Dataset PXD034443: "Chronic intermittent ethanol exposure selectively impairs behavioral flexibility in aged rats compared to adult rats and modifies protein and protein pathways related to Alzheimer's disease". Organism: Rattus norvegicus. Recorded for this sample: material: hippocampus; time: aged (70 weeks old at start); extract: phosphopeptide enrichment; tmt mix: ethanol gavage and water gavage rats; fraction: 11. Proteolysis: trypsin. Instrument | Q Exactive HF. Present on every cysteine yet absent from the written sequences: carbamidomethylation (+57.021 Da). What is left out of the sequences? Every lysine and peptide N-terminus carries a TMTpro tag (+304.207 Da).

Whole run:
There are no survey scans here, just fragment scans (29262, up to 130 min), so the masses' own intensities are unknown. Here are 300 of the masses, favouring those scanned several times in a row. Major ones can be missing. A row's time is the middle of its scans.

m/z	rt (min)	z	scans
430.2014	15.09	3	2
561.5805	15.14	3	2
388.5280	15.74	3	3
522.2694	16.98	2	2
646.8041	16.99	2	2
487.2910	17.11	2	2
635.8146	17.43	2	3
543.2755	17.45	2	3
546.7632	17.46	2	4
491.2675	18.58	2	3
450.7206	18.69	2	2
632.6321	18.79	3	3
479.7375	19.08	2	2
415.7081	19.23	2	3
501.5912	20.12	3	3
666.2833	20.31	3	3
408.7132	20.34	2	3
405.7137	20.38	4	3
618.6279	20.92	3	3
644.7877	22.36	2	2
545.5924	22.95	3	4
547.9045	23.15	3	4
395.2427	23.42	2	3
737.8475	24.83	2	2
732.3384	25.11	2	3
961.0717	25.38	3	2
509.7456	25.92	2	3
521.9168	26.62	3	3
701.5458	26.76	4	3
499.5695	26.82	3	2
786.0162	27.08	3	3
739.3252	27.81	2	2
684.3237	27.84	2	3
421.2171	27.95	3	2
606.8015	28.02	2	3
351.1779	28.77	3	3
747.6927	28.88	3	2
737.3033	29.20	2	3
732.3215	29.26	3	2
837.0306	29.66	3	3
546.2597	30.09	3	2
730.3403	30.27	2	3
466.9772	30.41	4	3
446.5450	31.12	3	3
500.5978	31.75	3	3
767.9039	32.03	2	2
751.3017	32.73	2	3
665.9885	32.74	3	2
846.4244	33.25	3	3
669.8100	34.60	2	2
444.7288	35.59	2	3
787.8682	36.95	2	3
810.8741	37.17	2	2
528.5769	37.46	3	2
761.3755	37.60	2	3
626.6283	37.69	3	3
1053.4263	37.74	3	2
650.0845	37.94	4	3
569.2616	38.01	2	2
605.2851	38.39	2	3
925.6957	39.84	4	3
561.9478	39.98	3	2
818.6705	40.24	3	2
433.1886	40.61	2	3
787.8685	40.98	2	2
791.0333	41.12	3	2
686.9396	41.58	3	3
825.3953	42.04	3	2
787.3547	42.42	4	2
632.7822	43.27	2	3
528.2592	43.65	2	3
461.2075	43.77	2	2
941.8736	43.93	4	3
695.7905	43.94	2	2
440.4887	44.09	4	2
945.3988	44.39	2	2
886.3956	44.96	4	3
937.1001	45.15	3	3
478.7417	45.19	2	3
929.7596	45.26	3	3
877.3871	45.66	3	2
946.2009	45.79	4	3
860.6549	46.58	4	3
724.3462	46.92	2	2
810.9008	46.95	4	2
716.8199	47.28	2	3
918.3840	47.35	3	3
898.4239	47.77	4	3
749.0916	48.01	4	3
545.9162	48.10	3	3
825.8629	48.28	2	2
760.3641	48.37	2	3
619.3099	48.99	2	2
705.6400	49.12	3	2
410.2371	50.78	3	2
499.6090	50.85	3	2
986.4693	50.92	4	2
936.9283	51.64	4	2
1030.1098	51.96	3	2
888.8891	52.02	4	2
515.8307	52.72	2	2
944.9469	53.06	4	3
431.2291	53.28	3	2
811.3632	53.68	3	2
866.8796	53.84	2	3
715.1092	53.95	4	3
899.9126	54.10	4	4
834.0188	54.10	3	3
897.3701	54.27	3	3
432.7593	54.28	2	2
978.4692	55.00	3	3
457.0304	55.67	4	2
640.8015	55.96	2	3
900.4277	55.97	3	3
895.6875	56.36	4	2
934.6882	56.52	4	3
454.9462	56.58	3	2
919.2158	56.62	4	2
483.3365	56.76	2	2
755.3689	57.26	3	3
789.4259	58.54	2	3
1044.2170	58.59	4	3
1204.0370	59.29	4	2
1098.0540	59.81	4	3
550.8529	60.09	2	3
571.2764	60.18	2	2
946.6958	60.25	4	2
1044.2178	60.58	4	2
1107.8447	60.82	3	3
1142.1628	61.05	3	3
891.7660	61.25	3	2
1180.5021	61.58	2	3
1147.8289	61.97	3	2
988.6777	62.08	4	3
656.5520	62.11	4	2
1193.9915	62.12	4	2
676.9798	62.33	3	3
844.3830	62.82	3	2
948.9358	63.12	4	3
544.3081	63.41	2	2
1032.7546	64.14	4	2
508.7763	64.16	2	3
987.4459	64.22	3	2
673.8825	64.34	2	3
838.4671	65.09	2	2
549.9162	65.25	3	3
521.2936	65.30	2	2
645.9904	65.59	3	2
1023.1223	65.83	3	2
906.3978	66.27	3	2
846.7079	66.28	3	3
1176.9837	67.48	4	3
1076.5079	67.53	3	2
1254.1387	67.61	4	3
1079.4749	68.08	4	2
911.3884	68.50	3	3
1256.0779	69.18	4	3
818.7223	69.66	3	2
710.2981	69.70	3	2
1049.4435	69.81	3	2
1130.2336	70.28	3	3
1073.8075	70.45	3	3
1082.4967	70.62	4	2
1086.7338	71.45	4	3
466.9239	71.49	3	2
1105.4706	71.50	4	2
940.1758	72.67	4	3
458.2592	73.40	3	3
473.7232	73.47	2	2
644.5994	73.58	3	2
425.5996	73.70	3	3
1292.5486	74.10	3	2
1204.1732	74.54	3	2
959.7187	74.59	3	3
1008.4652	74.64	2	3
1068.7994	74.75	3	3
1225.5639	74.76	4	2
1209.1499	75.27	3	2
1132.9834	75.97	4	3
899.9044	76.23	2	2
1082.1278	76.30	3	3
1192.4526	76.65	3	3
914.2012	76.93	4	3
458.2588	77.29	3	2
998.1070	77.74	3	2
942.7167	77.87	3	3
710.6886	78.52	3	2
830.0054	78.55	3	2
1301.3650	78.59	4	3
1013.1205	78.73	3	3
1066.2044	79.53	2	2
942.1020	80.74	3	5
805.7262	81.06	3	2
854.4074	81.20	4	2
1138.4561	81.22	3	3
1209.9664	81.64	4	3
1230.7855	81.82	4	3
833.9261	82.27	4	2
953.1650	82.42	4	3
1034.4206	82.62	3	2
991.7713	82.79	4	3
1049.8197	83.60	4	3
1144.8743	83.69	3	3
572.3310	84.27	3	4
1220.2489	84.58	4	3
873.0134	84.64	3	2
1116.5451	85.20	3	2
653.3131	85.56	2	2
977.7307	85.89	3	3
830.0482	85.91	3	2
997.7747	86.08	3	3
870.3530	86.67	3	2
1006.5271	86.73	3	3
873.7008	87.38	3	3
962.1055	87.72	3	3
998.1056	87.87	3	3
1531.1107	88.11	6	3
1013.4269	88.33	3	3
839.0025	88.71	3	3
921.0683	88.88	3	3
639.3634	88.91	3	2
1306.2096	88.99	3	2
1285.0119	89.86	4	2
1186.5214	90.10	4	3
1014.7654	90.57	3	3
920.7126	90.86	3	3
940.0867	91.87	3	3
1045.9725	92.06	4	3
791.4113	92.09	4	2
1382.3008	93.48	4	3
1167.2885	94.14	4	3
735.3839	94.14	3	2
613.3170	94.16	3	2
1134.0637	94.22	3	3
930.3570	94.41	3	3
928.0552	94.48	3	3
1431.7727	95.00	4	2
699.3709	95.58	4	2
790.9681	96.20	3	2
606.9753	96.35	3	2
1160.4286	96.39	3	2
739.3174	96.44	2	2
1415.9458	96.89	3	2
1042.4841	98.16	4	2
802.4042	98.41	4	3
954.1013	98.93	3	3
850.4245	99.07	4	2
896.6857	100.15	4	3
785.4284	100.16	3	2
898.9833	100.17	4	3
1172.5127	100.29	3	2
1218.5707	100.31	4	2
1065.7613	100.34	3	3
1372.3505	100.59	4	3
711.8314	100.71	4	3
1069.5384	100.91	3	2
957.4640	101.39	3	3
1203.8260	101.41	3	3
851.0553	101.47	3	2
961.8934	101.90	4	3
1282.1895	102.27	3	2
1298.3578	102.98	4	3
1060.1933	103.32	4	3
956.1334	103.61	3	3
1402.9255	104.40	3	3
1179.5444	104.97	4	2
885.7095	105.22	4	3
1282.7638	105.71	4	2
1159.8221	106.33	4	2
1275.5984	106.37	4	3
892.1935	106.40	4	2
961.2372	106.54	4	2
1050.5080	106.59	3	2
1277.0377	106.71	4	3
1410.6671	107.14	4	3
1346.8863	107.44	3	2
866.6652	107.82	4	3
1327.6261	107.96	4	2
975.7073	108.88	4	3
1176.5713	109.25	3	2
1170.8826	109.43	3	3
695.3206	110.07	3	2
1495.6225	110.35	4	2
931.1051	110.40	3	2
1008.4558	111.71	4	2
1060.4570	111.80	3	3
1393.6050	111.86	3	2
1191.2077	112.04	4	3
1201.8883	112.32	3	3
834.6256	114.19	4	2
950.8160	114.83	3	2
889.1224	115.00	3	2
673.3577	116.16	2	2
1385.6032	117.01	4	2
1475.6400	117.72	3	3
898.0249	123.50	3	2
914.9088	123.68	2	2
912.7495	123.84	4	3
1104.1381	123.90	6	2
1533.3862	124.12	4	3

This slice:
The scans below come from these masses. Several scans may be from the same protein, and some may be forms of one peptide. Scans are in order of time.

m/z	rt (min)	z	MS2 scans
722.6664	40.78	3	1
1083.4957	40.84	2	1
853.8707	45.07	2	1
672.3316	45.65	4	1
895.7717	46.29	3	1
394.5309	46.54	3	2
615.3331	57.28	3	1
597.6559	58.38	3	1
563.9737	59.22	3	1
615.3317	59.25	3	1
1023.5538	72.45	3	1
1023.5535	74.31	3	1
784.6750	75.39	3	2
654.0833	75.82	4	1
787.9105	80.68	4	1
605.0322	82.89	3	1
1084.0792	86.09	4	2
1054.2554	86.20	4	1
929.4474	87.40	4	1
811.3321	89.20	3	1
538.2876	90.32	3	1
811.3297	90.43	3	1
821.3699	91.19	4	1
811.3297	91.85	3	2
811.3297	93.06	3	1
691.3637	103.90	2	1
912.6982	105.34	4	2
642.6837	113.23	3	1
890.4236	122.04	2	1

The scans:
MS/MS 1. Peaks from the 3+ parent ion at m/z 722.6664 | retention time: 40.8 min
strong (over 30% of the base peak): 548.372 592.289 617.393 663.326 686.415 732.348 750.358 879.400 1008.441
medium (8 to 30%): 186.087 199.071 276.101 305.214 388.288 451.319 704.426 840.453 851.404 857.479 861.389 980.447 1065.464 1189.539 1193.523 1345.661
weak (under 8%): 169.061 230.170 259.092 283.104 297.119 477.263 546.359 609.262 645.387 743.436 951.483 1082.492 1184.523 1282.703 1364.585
Best hit: GDDASEEGQNGSS[Phospho]PK
Probability correct: 0.95
Explained peaks: internal GQ at 186.087, internal EE at 259.092, whole tag at 305.214, y1 at 451.319, b2 at 477.263, y2 at 548.372, b3 at 592.289, y3-98 at 617.393, b4 at 663.326, y4-98 at 704.426, b5-18 at 732.348, b5 at 750.358, a6 at 851.404, b6-18 at 861.389, b6 at 879.400, a7 at 980.447, b7 at 1008.441, b8 at 1065.464, b9 at 1193.523, b11 at 1364.585

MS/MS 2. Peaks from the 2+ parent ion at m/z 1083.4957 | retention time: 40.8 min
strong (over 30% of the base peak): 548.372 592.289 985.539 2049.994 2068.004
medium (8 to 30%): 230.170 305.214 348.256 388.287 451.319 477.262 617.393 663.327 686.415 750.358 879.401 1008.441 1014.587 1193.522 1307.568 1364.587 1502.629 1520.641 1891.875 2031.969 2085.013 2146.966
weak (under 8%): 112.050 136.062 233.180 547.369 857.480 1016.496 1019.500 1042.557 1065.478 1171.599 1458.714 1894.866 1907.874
Same neutral mass as scan 1, at another charge and at about the same time. Shared peaks include scan 1's b4, b5, b6, b7, b9, b11, y1 and y2.
Best hit: GDDASEEGQNGSS[Phospho]PK
Probability correct: 0.95
Explained peaks: whole tag at 305.214, y1 at 451.319, b2 at 477.262, y2 at 548.372, b3 at 592.289, y3-98 at 617.393, b4 at 663.327, b5 at 750.358, b6 at 879.401, b7 at 1008.441, b9 at 1193.522, b10 at 1307.568, b11 at 1364.587, b13-98 at 1520.641

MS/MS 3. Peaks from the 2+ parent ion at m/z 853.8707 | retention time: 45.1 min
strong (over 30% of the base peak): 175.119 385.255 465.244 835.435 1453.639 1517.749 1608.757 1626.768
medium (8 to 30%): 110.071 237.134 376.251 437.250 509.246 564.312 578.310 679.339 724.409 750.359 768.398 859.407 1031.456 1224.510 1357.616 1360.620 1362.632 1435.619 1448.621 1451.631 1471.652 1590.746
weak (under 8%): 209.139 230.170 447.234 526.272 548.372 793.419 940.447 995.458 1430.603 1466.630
Best hit: ASDGDSGTCS[Phospho]PLR
Probability correct: 0.98
Explained peaks: y1 at 175.119, b1 at 376.251, y3 at 385.255, b3 at 578.310, b5 at 750.359, y8-98 at 859.407, b8 at 995.458, y10-98 at 1031.456, b10-98 at 1224.510

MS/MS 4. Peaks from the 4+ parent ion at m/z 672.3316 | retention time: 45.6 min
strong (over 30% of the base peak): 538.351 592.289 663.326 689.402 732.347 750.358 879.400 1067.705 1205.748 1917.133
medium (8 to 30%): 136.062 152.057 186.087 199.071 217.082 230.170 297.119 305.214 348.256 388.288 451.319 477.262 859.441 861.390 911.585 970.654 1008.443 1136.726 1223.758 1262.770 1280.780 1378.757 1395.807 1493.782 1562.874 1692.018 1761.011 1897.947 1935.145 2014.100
Against scan 1, the neutral mass is about 520.32 Da heavier. Shared peaks include that scan's b2, b3, b4, b5, b6, b7 and y1.
Best hit: GDDASEEGQN[Deamidated]GSS[Phospho]PKSK
Probability correct: 0.90
Explained peaks: internal GQ at 186.087, internal SE-18 at 199.071, internal SE at 217.082, whole tag at 305.214, y1 at 451.319, b2 at 477.262, y2 at 538.351, b3 at 592.289, b4 at 663.326, b5-18 at 732.347, b5 at 750.358, b6-18 at 861.390, b6 at 879.400, y3 at 970.654, b7 at 1008.443, y4 at 1067.705, y5-98 at 1136.726, y6-98 at 1223.758, y7-98 at 1280.780, y7 at 1378.757, y8-98 at 1395.807, y8 at 1493.782

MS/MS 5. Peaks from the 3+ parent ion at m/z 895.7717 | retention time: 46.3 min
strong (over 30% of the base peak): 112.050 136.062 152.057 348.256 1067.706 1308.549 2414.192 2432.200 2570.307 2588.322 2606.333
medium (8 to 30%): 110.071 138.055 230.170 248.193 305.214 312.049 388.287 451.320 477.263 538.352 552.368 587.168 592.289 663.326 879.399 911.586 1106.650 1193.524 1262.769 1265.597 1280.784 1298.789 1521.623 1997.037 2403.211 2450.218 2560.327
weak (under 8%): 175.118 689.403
Relative to scan 4, the neutral mass is about 1.00 Da lighter. The peaks in common include scan 4's b2, b3, b4, b6, y1, y2 and y4.
Best hit: GDDASEEGQNGSS[Phospho]PKSK
Probability correct: 0.70
Next best: GDDASEEGQNGS[Phospho]SPKSK (prob. 0.15)
Explained peaks under the best match: whole tag at 305.214, y1 at 451.320, b2 at 477.263, y2 at 538.352, b3 at 592.289, b4 at 663.326, b6 at 879.399, y4 at 1067.706, b9 at 1193.524, y7-98 at 1280.784

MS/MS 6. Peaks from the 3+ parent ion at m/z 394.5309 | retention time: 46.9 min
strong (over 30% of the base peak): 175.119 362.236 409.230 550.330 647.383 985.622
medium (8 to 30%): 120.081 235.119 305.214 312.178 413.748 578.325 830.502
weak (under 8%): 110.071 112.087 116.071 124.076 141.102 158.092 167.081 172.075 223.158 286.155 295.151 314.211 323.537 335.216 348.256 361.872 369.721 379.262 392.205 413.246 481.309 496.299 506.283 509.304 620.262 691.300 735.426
Best hit: GFS[Phospho]PPHR
Probability correct: 0.99
Explained peaks: imm. H at 110.071, imm. R-17 at 112.087, imm. F at 120.081, y1-17 at 158.092, y1 at 175.119, internal PH at 235.119, y2-17 at 295.151, whole tag at 305.214, y2 at 312.178, p-98^3 at 361.872, b1 at 362.236, y3-17 at 392.205, y3 at 409.230, a2 at 481.309, y4 at 506.283, b2 at 509.304, b3-98 at 578.325

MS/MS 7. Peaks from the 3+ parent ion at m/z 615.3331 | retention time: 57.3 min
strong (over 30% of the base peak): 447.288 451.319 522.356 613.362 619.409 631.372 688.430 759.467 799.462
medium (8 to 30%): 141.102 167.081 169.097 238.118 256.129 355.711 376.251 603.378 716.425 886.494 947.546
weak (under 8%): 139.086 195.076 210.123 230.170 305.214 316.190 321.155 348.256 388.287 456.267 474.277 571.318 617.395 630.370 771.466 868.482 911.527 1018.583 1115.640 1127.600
Best hit: AAPSPASTAS[Phospho]PAK
Probability correct: 0.99
Explained peaks: internal AP-28 at 141.102, internal AP at 169.097, internal APS-18 at 238.118, internal APS at 256.129, whole tag at 305.214, a1 at 348.256, b1 at 376.251, b2 at 447.288, y1 at 451.319, y7-98^2 at 474.277, y2 at 522.356, a4 at 603.378, b4-18 at 613.362, y3 at 619.409, b4 at 631.372, y4-98 at 688.430, y5-98 at 759.467, a6 at 771.466, b6 at 799.462, b7-18 at 868.482, b7 at 886.494, y7-98 at 947.546, y8-98 at 1018.583, y9-98 at 1115.640, b10-98 at 1127.600

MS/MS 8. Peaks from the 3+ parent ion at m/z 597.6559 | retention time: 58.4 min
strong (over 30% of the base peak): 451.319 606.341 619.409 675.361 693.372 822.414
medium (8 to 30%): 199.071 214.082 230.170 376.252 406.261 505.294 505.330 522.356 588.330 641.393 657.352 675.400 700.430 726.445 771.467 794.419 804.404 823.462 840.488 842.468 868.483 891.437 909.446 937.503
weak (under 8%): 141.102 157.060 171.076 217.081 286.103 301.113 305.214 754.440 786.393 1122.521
Best hit: TVTS[Phospho]PNSTPAK
Probability correct: 0.75
Next best: TVT[Phospho]SPNSTPAK (prob. 0.10); TVTSPNST[Phospho]PAK (prob. 0.10); TVTSPNS[Phospho]TPAK (prob. 0.05)
Explained peaks under the best match: whole tag at 305.214, b1 at 406.261, y1 at 451.319, b2 at 505.330, y2 at 522.356, y3 at 619.409, b4-98 at 675.400

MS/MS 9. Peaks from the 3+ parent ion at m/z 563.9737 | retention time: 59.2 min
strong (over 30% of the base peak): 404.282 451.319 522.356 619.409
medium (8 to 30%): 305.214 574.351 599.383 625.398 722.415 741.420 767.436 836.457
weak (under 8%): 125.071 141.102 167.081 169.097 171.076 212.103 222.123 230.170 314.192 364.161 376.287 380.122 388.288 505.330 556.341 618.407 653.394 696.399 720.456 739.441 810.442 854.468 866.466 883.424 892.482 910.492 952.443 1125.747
Best hit: VTS[Phospho]PNSTPAK
Probability correct: 0.98
Explained peaks: internal PA-28 at 141.102, internal PA at 169.097, internal PN at 212.103, whole tag at 305.214, a1 at 376.287, b1 at 404.282, y1 at 451.319, b2 at 505.330, y2 at 522.356, b3-98 at 574.351, y3 at 619.409, y4 at 720.456, b5 at 883.424, b6-18 at 952.443

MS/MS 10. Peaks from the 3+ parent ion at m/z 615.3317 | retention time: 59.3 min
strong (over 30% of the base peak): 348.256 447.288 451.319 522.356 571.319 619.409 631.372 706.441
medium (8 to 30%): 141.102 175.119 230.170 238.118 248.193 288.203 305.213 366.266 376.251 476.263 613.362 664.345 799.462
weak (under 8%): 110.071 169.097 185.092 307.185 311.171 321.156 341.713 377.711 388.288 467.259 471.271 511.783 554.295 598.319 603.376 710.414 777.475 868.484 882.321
Same precursor as scan 7, but 2 min later. A modification may sit on another residue here, which would move the fragments between the two sites. Recurring here: scan 7's b1, b2, b4, b6, y1, y2 and y3.
Best hit: AAPSPAS[Phospho]TASPAK
Probability correct: 0.80
Next best: AAPSPAST[Phospho]ASPAK (prob. 0.15)
Explained peaks under the best match: internal AP-28 at 141.102, internal AP at 169.097, internal PS at 185.092, whole tag at 305.213, a1 at 348.256, b1 at 376.251, b2 at 447.288, y1 at 451.319, y2 at 522.356, a4 at 603.376, b4-18 at 613.362, y3 at 619.409, b4 at 631.372, y4 at 706.441, b5-18 at 710.414, y5 at 777.475, b6 at 799.462, b7-98 at 868.484

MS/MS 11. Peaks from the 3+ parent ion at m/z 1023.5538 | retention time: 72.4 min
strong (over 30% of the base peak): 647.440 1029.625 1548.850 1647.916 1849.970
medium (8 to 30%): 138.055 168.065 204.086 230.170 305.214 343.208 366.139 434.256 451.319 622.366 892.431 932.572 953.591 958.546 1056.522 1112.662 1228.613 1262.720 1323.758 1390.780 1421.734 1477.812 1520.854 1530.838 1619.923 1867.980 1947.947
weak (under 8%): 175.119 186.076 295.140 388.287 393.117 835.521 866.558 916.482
Best hit: EKSPPDQSAVPNT[Phospho]PPSTPVK
Probability correct: 0.99
Explained peaks: whole tag at 305.214, internal PNT[Phospho] at 393.117, b1 at 434.256, y1 at 451.319, y3 at 647.440, y5 at 835.521, b2 at 866.558, y6 at 932.572, b3 at 953.591, y7 at 1029.625, y8-98 at 1112.662, b6 at 1262.720, y10-98 at 1323.758, b7 at 1390.780, y10 at 1421.734, b8 at 1477.812, a9 at 1520.854, b9-18 at 1530.838, b9 at 1548.850, a10 at 1619.923, b10 at 1647.916

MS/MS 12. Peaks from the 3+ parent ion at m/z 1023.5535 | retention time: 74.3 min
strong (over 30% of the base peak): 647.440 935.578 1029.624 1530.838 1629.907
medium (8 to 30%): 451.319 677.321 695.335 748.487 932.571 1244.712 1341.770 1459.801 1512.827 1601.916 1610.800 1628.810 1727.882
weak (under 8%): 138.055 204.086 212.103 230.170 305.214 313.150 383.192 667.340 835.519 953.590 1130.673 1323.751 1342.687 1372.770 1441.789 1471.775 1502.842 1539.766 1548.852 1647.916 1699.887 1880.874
The same precursor as scan 11, but 2 min later. A modification may sit on another residue here, which would move the fragments between the two sites. The peaks in common include scan 11's y1, y3, y5, y6 and y7.
Best hit: EKS[Phospho]PPDQSAVPNTPPSTPVK
Probability correct: 0.98
Explained peaks: internal PN at 212.103, whole tag at 305.214, internal PNT at 313.150, internal TPPS at 383.192, y1 at 451.319, y3 at 647.440, y4 at 748.487, y5 at 835.519, y6 at 932.571, b3-98 at 935.578, y7 at 1029.624, y8 at 1130.673, y9 at 1244.712, y10-18 at 1323.751, y10 at 1341.770, b6 at 1342.687, b7-98 at 1372.770, b8-98 at 1459.801, b9-98 at 1530.838, b8-18 at 1539.766, b9-18 at 1610.800, b9 at 1628.810, b10-98 at 1629.907, a10 at 1699.887, b10 at 1727.882

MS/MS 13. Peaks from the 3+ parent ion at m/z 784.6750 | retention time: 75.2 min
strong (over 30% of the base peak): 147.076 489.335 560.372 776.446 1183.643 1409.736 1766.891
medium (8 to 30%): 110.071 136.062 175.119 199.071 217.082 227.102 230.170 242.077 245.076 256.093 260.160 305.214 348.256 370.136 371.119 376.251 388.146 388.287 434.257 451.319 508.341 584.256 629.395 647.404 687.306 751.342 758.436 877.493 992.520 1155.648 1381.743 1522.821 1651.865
Best hit: ALASETN[Deamidated]GT[Phospho]DSNGSNSSNIQ
Probability correct: 0.85
Explained peaks: y1 at 147.076, y2 at 260.160, whole tag at 305.214, a1 at 348.256, b1 at 376.251, b2 at 489.335, b3 at 560.372, b4-18 at 629.395, b4 at 647.404, b5-18 at 758.436, b5 at 776.446, b6 at 877.493, b7 at 992.520

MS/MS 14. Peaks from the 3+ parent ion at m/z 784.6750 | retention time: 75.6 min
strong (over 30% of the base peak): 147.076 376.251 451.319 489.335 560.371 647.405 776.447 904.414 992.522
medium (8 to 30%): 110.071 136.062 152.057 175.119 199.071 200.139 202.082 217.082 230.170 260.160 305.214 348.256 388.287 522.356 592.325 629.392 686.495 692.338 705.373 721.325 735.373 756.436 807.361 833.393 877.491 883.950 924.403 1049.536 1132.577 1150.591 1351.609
The same precursor as scan 13 and at about the same time. The peaks in common include scan 13's b2, b3, b4, b5, b6, b7, y1 and y2.
Best hit: ALASETN[Deamidated]GT[Phospho]DSNGSNSSNIQ
Probability correct: 0.85
Explained peaks: y1 at 147.076, internal SE-18 at 199.071, internal SN at 202.082, internal SE at 217.082, y2 at 260.160, whole tag at 305.214, a1 at 348.256, b1 at 376.251, b2 at 489.335, b3 at 560.371, b4-18 at 629.392, b4 at 647.405, b5 at 776.447, b6 at 877.491, b7 at 992.522, b8 at 1049.536, b9-98 at 1132.577

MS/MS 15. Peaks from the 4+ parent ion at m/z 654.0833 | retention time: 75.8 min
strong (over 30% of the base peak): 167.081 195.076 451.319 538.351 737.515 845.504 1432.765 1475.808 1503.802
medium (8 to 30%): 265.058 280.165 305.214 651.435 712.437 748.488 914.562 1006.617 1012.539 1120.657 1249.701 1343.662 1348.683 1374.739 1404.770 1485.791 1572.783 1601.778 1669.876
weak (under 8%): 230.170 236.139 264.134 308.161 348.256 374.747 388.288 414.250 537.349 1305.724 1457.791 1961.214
Best hit: KPGN[Deamidated]NEGS[Phospho]GAPS[Phospho]PLSK
Probability correct: 0.85
Explained peaks: internal PS[Phospho] at 265.058, whole tag at 305.214, y4^2 at 374.747, y1 at 451.319, y2 at 538.351, y3 at 651.435, b1 at 737.515, y4 at 748.488, y6-98 at 914.562, b4 at 1006.617, y6 at 1012.539, b5 at 1120.657, b6 at 1249.701, b9-98 at 1432.765, b10-98 at 1503.802, b10 at 1601.778

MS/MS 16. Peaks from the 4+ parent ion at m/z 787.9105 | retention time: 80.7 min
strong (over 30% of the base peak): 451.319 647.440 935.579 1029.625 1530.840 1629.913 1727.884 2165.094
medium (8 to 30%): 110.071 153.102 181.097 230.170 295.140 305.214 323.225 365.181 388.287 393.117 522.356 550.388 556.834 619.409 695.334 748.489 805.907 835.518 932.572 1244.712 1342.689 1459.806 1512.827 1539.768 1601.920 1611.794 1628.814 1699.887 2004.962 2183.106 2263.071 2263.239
Relative to scan 11, this peptide measures about 79.97 Da heavier. Recurring here: that scan's y1, y3, y5, y6 and y7. Shifted by that mass: that scan's b6 to 1342.689, b9 to 1628.814, b10 to 1727.884.
Best hit: EKS[Phospho]PPDQSAVPNT[Phospho]PPSTPVK
Probability correct: 0.99
Explained peaks: whole tag at 305.214, internal PNT[Phospho] at 393.117, y1 at 451.319, y2 at 550.388, y8-98^2 at 556.834, y3 at 647.440, y4 at 748.489, b9-18^2 at 805.907, y5 at 835.518, y6 at 932.572, b3-98 at 935.579, y7 at 1029.625, b6-98 at 1244.712, b6 at 1342.689, b8-98 at 1459.806, b9-98 at 1530.840, b8-18 at 1539.768, b9-17 at 1611.794, b9 at 1628.814, b10-98 at 1629.913, a10 at 1699.887, b10 at 1727.884

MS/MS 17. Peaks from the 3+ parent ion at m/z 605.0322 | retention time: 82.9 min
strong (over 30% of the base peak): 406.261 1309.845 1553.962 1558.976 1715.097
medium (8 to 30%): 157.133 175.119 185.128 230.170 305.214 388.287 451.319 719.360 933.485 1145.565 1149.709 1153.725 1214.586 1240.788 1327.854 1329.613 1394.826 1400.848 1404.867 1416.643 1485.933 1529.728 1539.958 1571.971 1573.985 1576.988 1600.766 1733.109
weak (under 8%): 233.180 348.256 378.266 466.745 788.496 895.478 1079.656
Best hit: TPS[Phospho]FLKK
Probability correct: 0.85
Explained peaks: whole tag at 305.214, a1 at 378.266, b1 at 406.261, y1 at 451.319, y6-98 at 1309.845

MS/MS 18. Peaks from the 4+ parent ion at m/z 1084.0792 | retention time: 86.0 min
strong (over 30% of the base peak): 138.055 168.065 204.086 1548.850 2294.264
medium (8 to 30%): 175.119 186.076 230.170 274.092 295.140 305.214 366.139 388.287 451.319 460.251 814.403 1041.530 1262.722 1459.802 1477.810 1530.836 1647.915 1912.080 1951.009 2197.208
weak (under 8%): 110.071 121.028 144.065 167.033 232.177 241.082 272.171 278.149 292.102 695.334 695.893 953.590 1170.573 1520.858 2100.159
Compared with scan 11, this peptide measures about 1264.65 Da heavier. Recurring here: scan 11's b3, b6, b8, b9 and b10. Shifted by that mass: scan 11's y3 to 1912.080 (y15 here), y5 to 2100.159 (y17 here), y6 to 2197.208 (y18 here), y7 to 2294.264 (y19 here).
Best hit: EKSPPDQSAVPNT[Phospho]PPSTPVKLEGGLPQEPTSR
Probability correct: 0.90
Explained peaks: y1 at 175.119, whole tag at 305.214, y4 at 460.251, b7^2 at 695.893, y7 at 814.403, b3 at 953.590, y10 at 1041.530, y11 at 1170.573, b6 at 1262.722, b8-18 at 1459.802, b8 at 1477.810, a9 at 1520.858, b9-18 at 1530.836, b9 at 1548.850, b10 at 1647.915, y15 at 1912.080, y17 at 2100.159, y18 at 2197.208, y19 at 2294.264

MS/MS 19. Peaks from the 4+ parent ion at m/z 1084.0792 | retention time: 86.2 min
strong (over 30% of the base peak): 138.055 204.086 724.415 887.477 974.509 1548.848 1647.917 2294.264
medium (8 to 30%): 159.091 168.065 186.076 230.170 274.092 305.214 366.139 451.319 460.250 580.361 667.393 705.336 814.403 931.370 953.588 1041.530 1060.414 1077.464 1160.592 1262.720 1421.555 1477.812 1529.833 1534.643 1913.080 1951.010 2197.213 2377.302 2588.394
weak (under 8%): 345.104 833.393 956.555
Same precursor as scan 18 and at about the same time. Shared peaks include scan 18's b8, b9, b10, y4, y7, y10, y18 and y19.
Best hit: EKSPPDQSAVPNT[Phospho]PPSTPVKLEGGLPQEPTSR
Probability correct: 0.90
Explained peaks: whole tag at 305.214, y4 at 460.250, y7 at 814.403, b3 at 953.588, y10 at 1041.530, b6 at 1262.720, b8 at 1477.812, b9 at 1548.848, b10 at 1647.917, y18 at 2197.213, y19 at 2294.264, y20-98 at 2377.302, y22-98 at 2588.394

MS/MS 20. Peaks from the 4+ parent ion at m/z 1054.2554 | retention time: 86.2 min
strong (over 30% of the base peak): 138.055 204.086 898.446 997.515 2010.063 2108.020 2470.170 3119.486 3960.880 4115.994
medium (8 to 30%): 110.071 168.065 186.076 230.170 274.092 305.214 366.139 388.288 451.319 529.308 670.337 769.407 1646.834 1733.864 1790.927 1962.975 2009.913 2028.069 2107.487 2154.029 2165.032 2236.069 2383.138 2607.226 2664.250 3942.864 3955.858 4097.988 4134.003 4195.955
Best hit: YSDVEVPASVTGHSFASDGDSGTCSPLRHS[Phospho]FQK
Probability correct: 0.35
Next best: YSDVEVPASVTGHSFASDGDS[Phospho]GTCSPLRHSFQK (prob. 0.30); YSDVEVPASVTGHSFASDGDSGTCS[Phospho]PLRHSFQK (prob. 0.15); YSDVEVPASVTGHSFASDGDSGT[Phospho]CSPLRHSFQK (prob. 0.05)
Explained peaks under the best match: imm. H at 110.071, whole tag at 305.214, y1 at 451.319, b3 at 670.337, b4 at 769.407, b5 at 898.446, b6 at 997.515, b13 at 1646.834, b14 at 1733.864, y13-98 at 1790.927, y15-98 at 1962.975, p^2 at 2107.487, b18 at 2154.029, y17-98 at 2165.032, y18-98 at 2236.069, y19-98 at 2383.138, y21-98 at 2607.226, y22-98 at 2664.250, y27-98 at 3119.486

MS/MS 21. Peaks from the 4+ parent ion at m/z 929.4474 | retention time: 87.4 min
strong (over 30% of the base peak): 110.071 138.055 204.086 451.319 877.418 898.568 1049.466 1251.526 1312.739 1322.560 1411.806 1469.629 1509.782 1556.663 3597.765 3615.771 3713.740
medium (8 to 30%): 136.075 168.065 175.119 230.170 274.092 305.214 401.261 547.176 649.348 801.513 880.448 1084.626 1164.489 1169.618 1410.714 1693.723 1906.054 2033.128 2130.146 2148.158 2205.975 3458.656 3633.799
Best hit: KYS[Phospho]DVEVPASVTGHSFASDGDSGTCSPLR
Probability correct: 0.90
Explained peaks: imm. H at 110.071, imm. Y at 136.075, y1 at 175.119, whole tag at 305.214, y8 at 877.418, y10 at 1049.466, b4-98 at 1084.626, y11 at 1164.489, y12 at 1251.526, b6-98 at 1312.739, y13 at 1322.560, b6 at 1410.714, b7-98 at 1411.806, y14 at 1469.629, b7 at 1509.782, y15 at 1556.663, y16 at 1693.723, b15-98 at 2148.158, y22 at 2205.975

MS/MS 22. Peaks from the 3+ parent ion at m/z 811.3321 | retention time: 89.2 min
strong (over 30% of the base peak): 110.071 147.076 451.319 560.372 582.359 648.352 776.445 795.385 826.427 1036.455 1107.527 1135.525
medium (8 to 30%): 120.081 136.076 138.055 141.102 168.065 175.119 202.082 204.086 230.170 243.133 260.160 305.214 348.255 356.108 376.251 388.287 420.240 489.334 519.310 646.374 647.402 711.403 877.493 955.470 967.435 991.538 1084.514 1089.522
Against scan 13, the neutral mass is about 79.97 Da heavier. Recurring here: scan 13's b1, b2, b3, b4, b5, b6, y1 and y2.
Best hit: ALASETNGT[Phospho]DS[Phospho]N[Deamidated]GSNSSNIQ
Probability correct: 0.50
Next best: ALASETNGT[Phospho]DS[Phospho]NGSN[Deamidated]SSNIQ (prob. 0.10); ALASETNGT[Phospho]DS[Phospho]NGSNSSN[Deamidated]IQ (prob. 0.10)
Explained peaks under the best match: y1 at 147.076, y2-17 at 243.133, y2 at 260.160, whole tag at 305.214, a1 at 348.255, b1 at 376.251, b2 at 489.334, b3 at 560.372, b4 at 647.402, b5 at 776.445, b6 at 877.493, b7 at 991.538

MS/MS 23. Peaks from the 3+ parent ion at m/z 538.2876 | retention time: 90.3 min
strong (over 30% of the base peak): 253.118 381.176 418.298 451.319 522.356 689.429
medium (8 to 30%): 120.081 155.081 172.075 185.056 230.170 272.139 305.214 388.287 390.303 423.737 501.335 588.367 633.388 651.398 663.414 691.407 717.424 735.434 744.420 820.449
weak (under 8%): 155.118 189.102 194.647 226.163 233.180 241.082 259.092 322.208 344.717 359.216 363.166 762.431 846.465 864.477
Best hit: ITS[Phospho]FEEAK
Probability correct: 0.60
Next best: IT[Phospho]SFEEAK (prob. 0.40)
Explained peaks under the best match: imm. F at 120.081, y1^2 at 226.163, internal EE-18 at 241.082, internal EE at 259.092, whole tag at 305.214, a1 at 390.303, b1 at 418.298, y1 at 451.319, b2-18 at 501.335, y2 at 522.356, b3-98 at 588.367, y3-18 at 633.388, y3 at 651.398, b4-98 at 735.434, y4-18 at 762.431, b5-98 at 864.477

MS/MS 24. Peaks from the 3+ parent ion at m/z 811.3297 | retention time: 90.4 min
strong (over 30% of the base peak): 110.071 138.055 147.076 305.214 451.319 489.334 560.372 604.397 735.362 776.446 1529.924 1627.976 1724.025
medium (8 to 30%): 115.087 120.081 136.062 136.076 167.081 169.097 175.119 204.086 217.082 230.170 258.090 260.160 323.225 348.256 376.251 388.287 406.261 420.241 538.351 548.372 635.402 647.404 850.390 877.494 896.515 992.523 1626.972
Compared with scan 13, the neutral mass is about 79.96 Da heavier. The peaks in common include that scan's b2, b3, b4, b5, b6, b7, y1 and y2.
Best hit: ALASETN[Deamidated]GT[Phospho]DS[Phospho]NGSNSSNIQ
Probability correct: 0.70
Explained peaks: y1 at 147.076, y2 at 260.160, whole tag at 305.214, a1 at 348.256, b1 at 376.251, b2 at 489.334, b3 at 560.372, b4 at 647.404, b5 at 776.446, b6 at 877.494, b7 at 992.523

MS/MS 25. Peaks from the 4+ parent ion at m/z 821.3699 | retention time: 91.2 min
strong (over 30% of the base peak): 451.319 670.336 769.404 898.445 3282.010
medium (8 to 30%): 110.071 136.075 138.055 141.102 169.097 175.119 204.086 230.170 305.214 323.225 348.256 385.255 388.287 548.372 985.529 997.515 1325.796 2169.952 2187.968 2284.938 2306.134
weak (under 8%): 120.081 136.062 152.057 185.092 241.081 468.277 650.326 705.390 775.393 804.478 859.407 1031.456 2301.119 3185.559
Best hit: YSDVEVPASVTGHSFASDGDSGTCS[Phospho]PLR
Probability correct: 0.65
Next best: YSDVEVPASVTGHSFASDGDS[Phospho]GTCSPLR (prob. 0.20); YSDVEVPASVTGHSFASDGDSGT[Phospho]CSPLR (prob. 0.05)
Explained peaks under the best match: imm. H at 110.071, imm. F at 120.081, imm. Y at 136.075, internal PA-28 at 141.102, internal PA at 169.097, y1 at 175.119, whole tag at 305.214, y3 at 385.255, b1 at 468.277, b3 at 670.336, b4 at 769.404, y8-98 at 859.407, b5 at 898.445, b6 at 997.515, y10-98 at 1031.456, y22-98 at 2187.968

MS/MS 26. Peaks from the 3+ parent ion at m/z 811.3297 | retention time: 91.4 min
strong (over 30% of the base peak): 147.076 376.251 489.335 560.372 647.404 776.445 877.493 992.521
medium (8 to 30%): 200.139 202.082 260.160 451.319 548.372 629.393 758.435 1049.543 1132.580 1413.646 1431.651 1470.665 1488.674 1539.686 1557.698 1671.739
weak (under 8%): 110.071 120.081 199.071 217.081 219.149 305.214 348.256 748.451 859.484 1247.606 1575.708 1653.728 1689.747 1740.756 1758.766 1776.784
Relative to scan 13, the neutral mass is about 79.96 Da heavier. Recurring here: scan 13's b2, b3, b4, b5, b6, b7, y1 and y2.
Best hit: ALASETN[Deamidated]GT[Phospho]DSNGSNS[Phospho]SNIQ
Probability correct: 0.90
Explained peaks: y1 at 147.076, internal SE-18 at 199.071, internal SN at 202.082, internal SE at 217.081, y2 at 260.160, whole tag at 305.214, a1 at 348.256, b1 at 376.251, b2 at 489.335, b3 at 560.372, b4-18 at 629.393, b4 at 647.404, a5 at 748.451, b5-18 at 758.435, b5 at 776.445, b6-18 at 859.484, b6 at 877.493, b7 at 992.521, b8 at 1049.543, b9-98 at 1132.580, b10-98 at 1247.606

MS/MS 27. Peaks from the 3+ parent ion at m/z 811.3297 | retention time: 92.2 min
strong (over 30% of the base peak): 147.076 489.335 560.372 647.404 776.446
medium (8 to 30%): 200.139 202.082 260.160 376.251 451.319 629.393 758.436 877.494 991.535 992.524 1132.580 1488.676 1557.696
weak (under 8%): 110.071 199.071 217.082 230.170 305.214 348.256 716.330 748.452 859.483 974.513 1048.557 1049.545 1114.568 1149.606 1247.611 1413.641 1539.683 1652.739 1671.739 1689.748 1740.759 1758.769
The same precursor as scan 26. A modification may sit on another residue here, which would move the fragments between the two sites. Recurring here: that scan's b3, b4, b5, b6, b7, b8, y1 and y2.
Best hit: ALASETN[Deamidated]GTDS[Phospho]NGSNSS[Phospho]NIQ
Probability correct: 0.50
Next best: ALASETNGTDS[Phospho]N[Deamidated]GSNSS[Phospho]NIQ (prob. 0.25); ALASETNGTDS[Phospho]NGSNSS[Phospho]N[Deamidated]IQ (prob. 0.05); ALASETNGTDS[Phospho]NGSN[Deamidated]SS[Phospho]NIQ (prob. 0.05)
Explained peaks under the best match: y1 at 147.076, internal SE-18 at 199.071, internal SN at 202.082, internal SE at 217.082, y2 at 260.160, whole tag at 305.214, a1 at 348.256, b1 at 376.251, b2 at 489.335, b3 at 560.372, b4-18 at 629.393, b4 at 647.404, a5 at 748.452, b5-18 at 758.436, b5 at 776.446, b6-18 at 859.483, b6 at 877.494, b7-18 at 974.513, b7 at 992.524, b8 at 1049.545, b9-18 at 1132.580, b10-18 at 1247.611

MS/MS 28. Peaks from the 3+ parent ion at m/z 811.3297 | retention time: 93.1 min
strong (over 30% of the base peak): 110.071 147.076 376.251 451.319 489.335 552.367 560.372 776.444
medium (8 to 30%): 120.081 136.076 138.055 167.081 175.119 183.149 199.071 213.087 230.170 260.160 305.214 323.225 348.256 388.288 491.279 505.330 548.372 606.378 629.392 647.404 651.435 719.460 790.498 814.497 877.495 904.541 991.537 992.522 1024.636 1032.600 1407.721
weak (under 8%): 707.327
Best hit: ALASETNGTDS[Phospho]N[Deamidated]GSNS[Phospho]SNIQ
Probability correct: 0.40
Next best: ALASETN[Deamidated]GTDS[Phospho]NGSNS[Phospho]SNIQ (prob. 0.30); ALASETNGTDS[Phospho]NGSN[Deamidated]S[Phospho]SNIQ (prob. 0.05); ALASETNGTDS[Phospho]NGSNS[Phospho]SN[Deamidated]IQ (prob. 0.05)
Explained peaks under the best match: y1 at 147.076, y2 at 260.160, whole tag at 305.214, a1 at 348.256, b1 at 376.251, b2 at 489.335, b3 at 560.372, b4-18 at 629.392, b4 at 647.404, b5 at 776.444, b6 at 877.495, b7 at 991.537

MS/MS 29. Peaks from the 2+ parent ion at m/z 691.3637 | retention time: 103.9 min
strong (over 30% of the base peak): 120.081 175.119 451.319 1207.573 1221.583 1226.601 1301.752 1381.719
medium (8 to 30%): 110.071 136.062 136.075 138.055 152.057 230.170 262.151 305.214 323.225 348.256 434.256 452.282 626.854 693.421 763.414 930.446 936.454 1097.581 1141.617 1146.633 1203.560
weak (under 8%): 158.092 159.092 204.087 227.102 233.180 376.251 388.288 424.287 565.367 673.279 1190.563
Best hit: FIQY[Phospho]LASR
Probability correct: 0.99
Explained peaks: imm. F at 120.081, imm. Y at 136.075, y1-17 at 158.092, y1 at 175.119, y2 at 262.151, whole tag at 305.214, a1 at 424.287, b1 at 452.282, b2 at 565.367, b3 at 693.421, y7 at 930.446, b4 at 936.454, p at 1381.719

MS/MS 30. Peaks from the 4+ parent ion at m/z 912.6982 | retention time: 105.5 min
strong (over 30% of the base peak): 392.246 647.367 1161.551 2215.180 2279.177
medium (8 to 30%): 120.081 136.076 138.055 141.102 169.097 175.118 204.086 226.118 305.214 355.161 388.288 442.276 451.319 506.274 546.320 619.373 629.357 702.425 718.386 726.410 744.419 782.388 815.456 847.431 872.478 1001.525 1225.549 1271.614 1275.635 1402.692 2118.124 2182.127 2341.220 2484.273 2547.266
Best hit: SPGTPAGEGSGS[Phospho]PPKWQIGEQEFEALM[Oxidation]R
Probability correct: 0.75
Next best: SPGTPAGEGS[Phospho]GSPPKWQIGEQEFEALM[Oxidation]R (prob. 0.15)
Explained peaks under the best match: imm. F at 120.081, internal PA-28 at 141.102, internal PA at 169.097, y1 at 175.118, internal PAG at 226.118, whole tag at 305.214, internal PAGE at 355.161, b1 at 392.246, y4-64 at 442.276, y4 at 506.274, b3 at 546.320, a4 at 619.373, b4-18 at 629.357, b4 at 647.367, y6-64 at 718.386, b5-18 at 726.410, b5 at 744.419, y6 at 782.388, b6 at 815.456, y7-64 at 847.431, b7 at 872.478, b8 at 1001.525, y10-64 at 1161.551, y10 at 1225.549, b12-98 at 1271.614, y12-64 at 1402.692, y15-64 at 2118.124, y15 at 2182.127, y16-64 at 2215.180, y16 at 2279.177

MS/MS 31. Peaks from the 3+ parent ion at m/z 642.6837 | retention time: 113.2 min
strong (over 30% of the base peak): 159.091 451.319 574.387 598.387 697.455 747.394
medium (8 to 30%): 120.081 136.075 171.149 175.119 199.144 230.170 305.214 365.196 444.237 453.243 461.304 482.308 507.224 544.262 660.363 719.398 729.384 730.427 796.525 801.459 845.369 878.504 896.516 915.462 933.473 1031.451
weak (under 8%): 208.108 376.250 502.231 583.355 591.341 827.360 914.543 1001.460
Best hit: ATNS[Phospho]SWVVVFK
Probability correct: 0.80
Next best: ATNSS[Phospho]WVVVFK (prob. 0.15)
Explained peaks under the best match: imm. F at 120.081, imm. W at 159.091, internal VV-28 at 171.149, internal VV at 199.144, whole tag at 305.214, b1 at 376.250, y1 at 451.319, b3 at 591.341, y2 at 598.387, b4-98 at 660.363, y3 at 697.455, b5-98 at 747.394, y4 at 796.525, b5-18 at 827.360, b5 at 845.369, b6-98 at 933.473, b6 at 1031.451

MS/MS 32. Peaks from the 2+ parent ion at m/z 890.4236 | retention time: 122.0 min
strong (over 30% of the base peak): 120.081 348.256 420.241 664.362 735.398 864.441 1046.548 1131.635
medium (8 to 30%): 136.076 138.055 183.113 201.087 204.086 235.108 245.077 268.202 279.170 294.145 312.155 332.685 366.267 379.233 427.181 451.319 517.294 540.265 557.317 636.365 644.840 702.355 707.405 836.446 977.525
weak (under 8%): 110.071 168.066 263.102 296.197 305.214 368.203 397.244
Best hit: DPFAELS[Phospho]LEDFL
Probability correct: 0.98
Explained peaks: imm. F at 120.081, internal AE at 201.087, internal DF-28 at 235.108, internal ED at 245.077, internal DF at 263.102, y2 at 279.170, whole tag at 305.214, b1 at 420.241, b2 at 517.294, a3 at 636.365, b3 at 664.362, a4 at 707.405, b4 at 735.398, a5 at 836.446, b5 at 864.441, b6 at 977.525, b7-98 at 1046.548

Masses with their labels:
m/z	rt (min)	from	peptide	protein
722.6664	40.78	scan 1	GDDASEEGQNGSS[Phospho]PK	Add1
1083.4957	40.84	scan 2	GDDASEEGQNGSS[Phospho]PK	Add1
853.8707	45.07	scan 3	ASDGDSGTCS[Phospho]PLR	Add1
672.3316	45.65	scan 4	GDDASEEGQN[Deamidated]GSS[Phospho]PKSK	Add1
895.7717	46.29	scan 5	GDDASEEGQNGSS[Phospho]PKSK (site uncertain)	Add1
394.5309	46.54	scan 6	GFS[Phospho]PPHR	a variant or close relative of Ppp3ca
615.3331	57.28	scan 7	AAPSPASTAS[Phospho]PAK	Snap91
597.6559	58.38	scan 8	TVTS[Phospho]PNSTPAK (site uncertain)	Snap91
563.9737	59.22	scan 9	VTS[Phospho]PNSTPAK	Snap91
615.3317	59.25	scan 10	AAPSPAS[Phospho]TASPAK (site uncertain)	Snap91
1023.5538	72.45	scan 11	EKSPPDQSAVPNT[Phospho]PPSTPVK	Add1
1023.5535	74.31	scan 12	EKS[Phospho]PPDQSAVPNTPPSTPVK	Add1
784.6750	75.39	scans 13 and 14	ALASETN[Deamidated]GT[Phospho]DSNGSNSSNIQ	Ppp3ca
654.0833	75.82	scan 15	KPGN[Deamidated]NEGS[Phospho]GAPS[Phospho]PLSK	Snap91
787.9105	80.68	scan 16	EKS[Phospho]PPDQSAVPNT[Phospho]PPSTPVK	Add1
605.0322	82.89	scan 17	TPS[Phospho]FLKK	Add1 (or a close relative)
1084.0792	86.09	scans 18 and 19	EKSPPDQSAVPNT[Phospho]PPSTPVKLEGGLPQEPTSR	Add1
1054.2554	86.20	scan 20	YSDVEVPASVTGHSFASDGDSGTCSPLRHS[Phospho]FQK (site uncertain)	Add1
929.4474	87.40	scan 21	KYS[Phospho]DVEVPASVTGHSFASDGDSGTCSPLR	Add1
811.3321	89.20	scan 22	ALASETNGT[Phospho]DS[Phospho]N[Deamidated]GSNSSNIQ (uncertain)	Ppp3ca, if the peptide is right
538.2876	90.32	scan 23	ITS[Phospho]FEEAK (site uncertain)	Ppp3ca
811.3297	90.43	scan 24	ALASETN[Deamidated]GT[Phospho]DS[Phospho]NGSNSSNIQ (uncertain)	Ppp3ca, if the peptide is right
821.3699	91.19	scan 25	YSDVEVPASVTGHSFASDGDSGTCS[Phospho]PLR (site uncertain)	Add1
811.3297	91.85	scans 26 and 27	ALASETN[Deamidated]GT[Phospho]DSNGSNS[Phospho]SNIQ	Ppp3ca
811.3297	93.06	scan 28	ALASETNGTDS[Phospho]N[Deamidated]GSNS[Phospho]SNIQ (only a guess)	Ppp3ca, if the peptide is right
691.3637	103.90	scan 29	FIQY[Phospho]LASR	Snap91 (or a close relative)
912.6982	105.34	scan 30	SPGTPAGEGSGS[Phospho]PPKWQIGEQEFEALM[Oxidation]R (site uncertain)	Add1
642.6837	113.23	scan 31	ATNS[Phospho]SWVVVFK (site uncertain)	Snap91
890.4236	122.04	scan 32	DPFAELS[Phospho]LEDFL	a variant or close relative of Snap91

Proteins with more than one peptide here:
- Scans 1, 2, 3, 4, 5, 11, 12, 16, 17, 18, 19, 20, 21, 25 and 30: 10 peptides of Alpha-adducin (Add1, Q63028). These scans cover residues 355-382, 406-439, 453-469, 598-629 and 722-728 of its 735 residues. 1 of the peptides could also come from a close relative.
- Scans 6, 13, 14, 23, 26 and 27: 3 peptides of Protein phosphatase 3 catalytic subunit alpha (Ppp3ca, P63329) or of its close relatives. Scans 22, 24 and 28 may belong here too.
- Scans 7, 8, 9, 10, 15, 29, 31 and 32: 7 peptides of Clathrin coat assembly protein AP180 (Snap91, Q05140) or of its close relatives.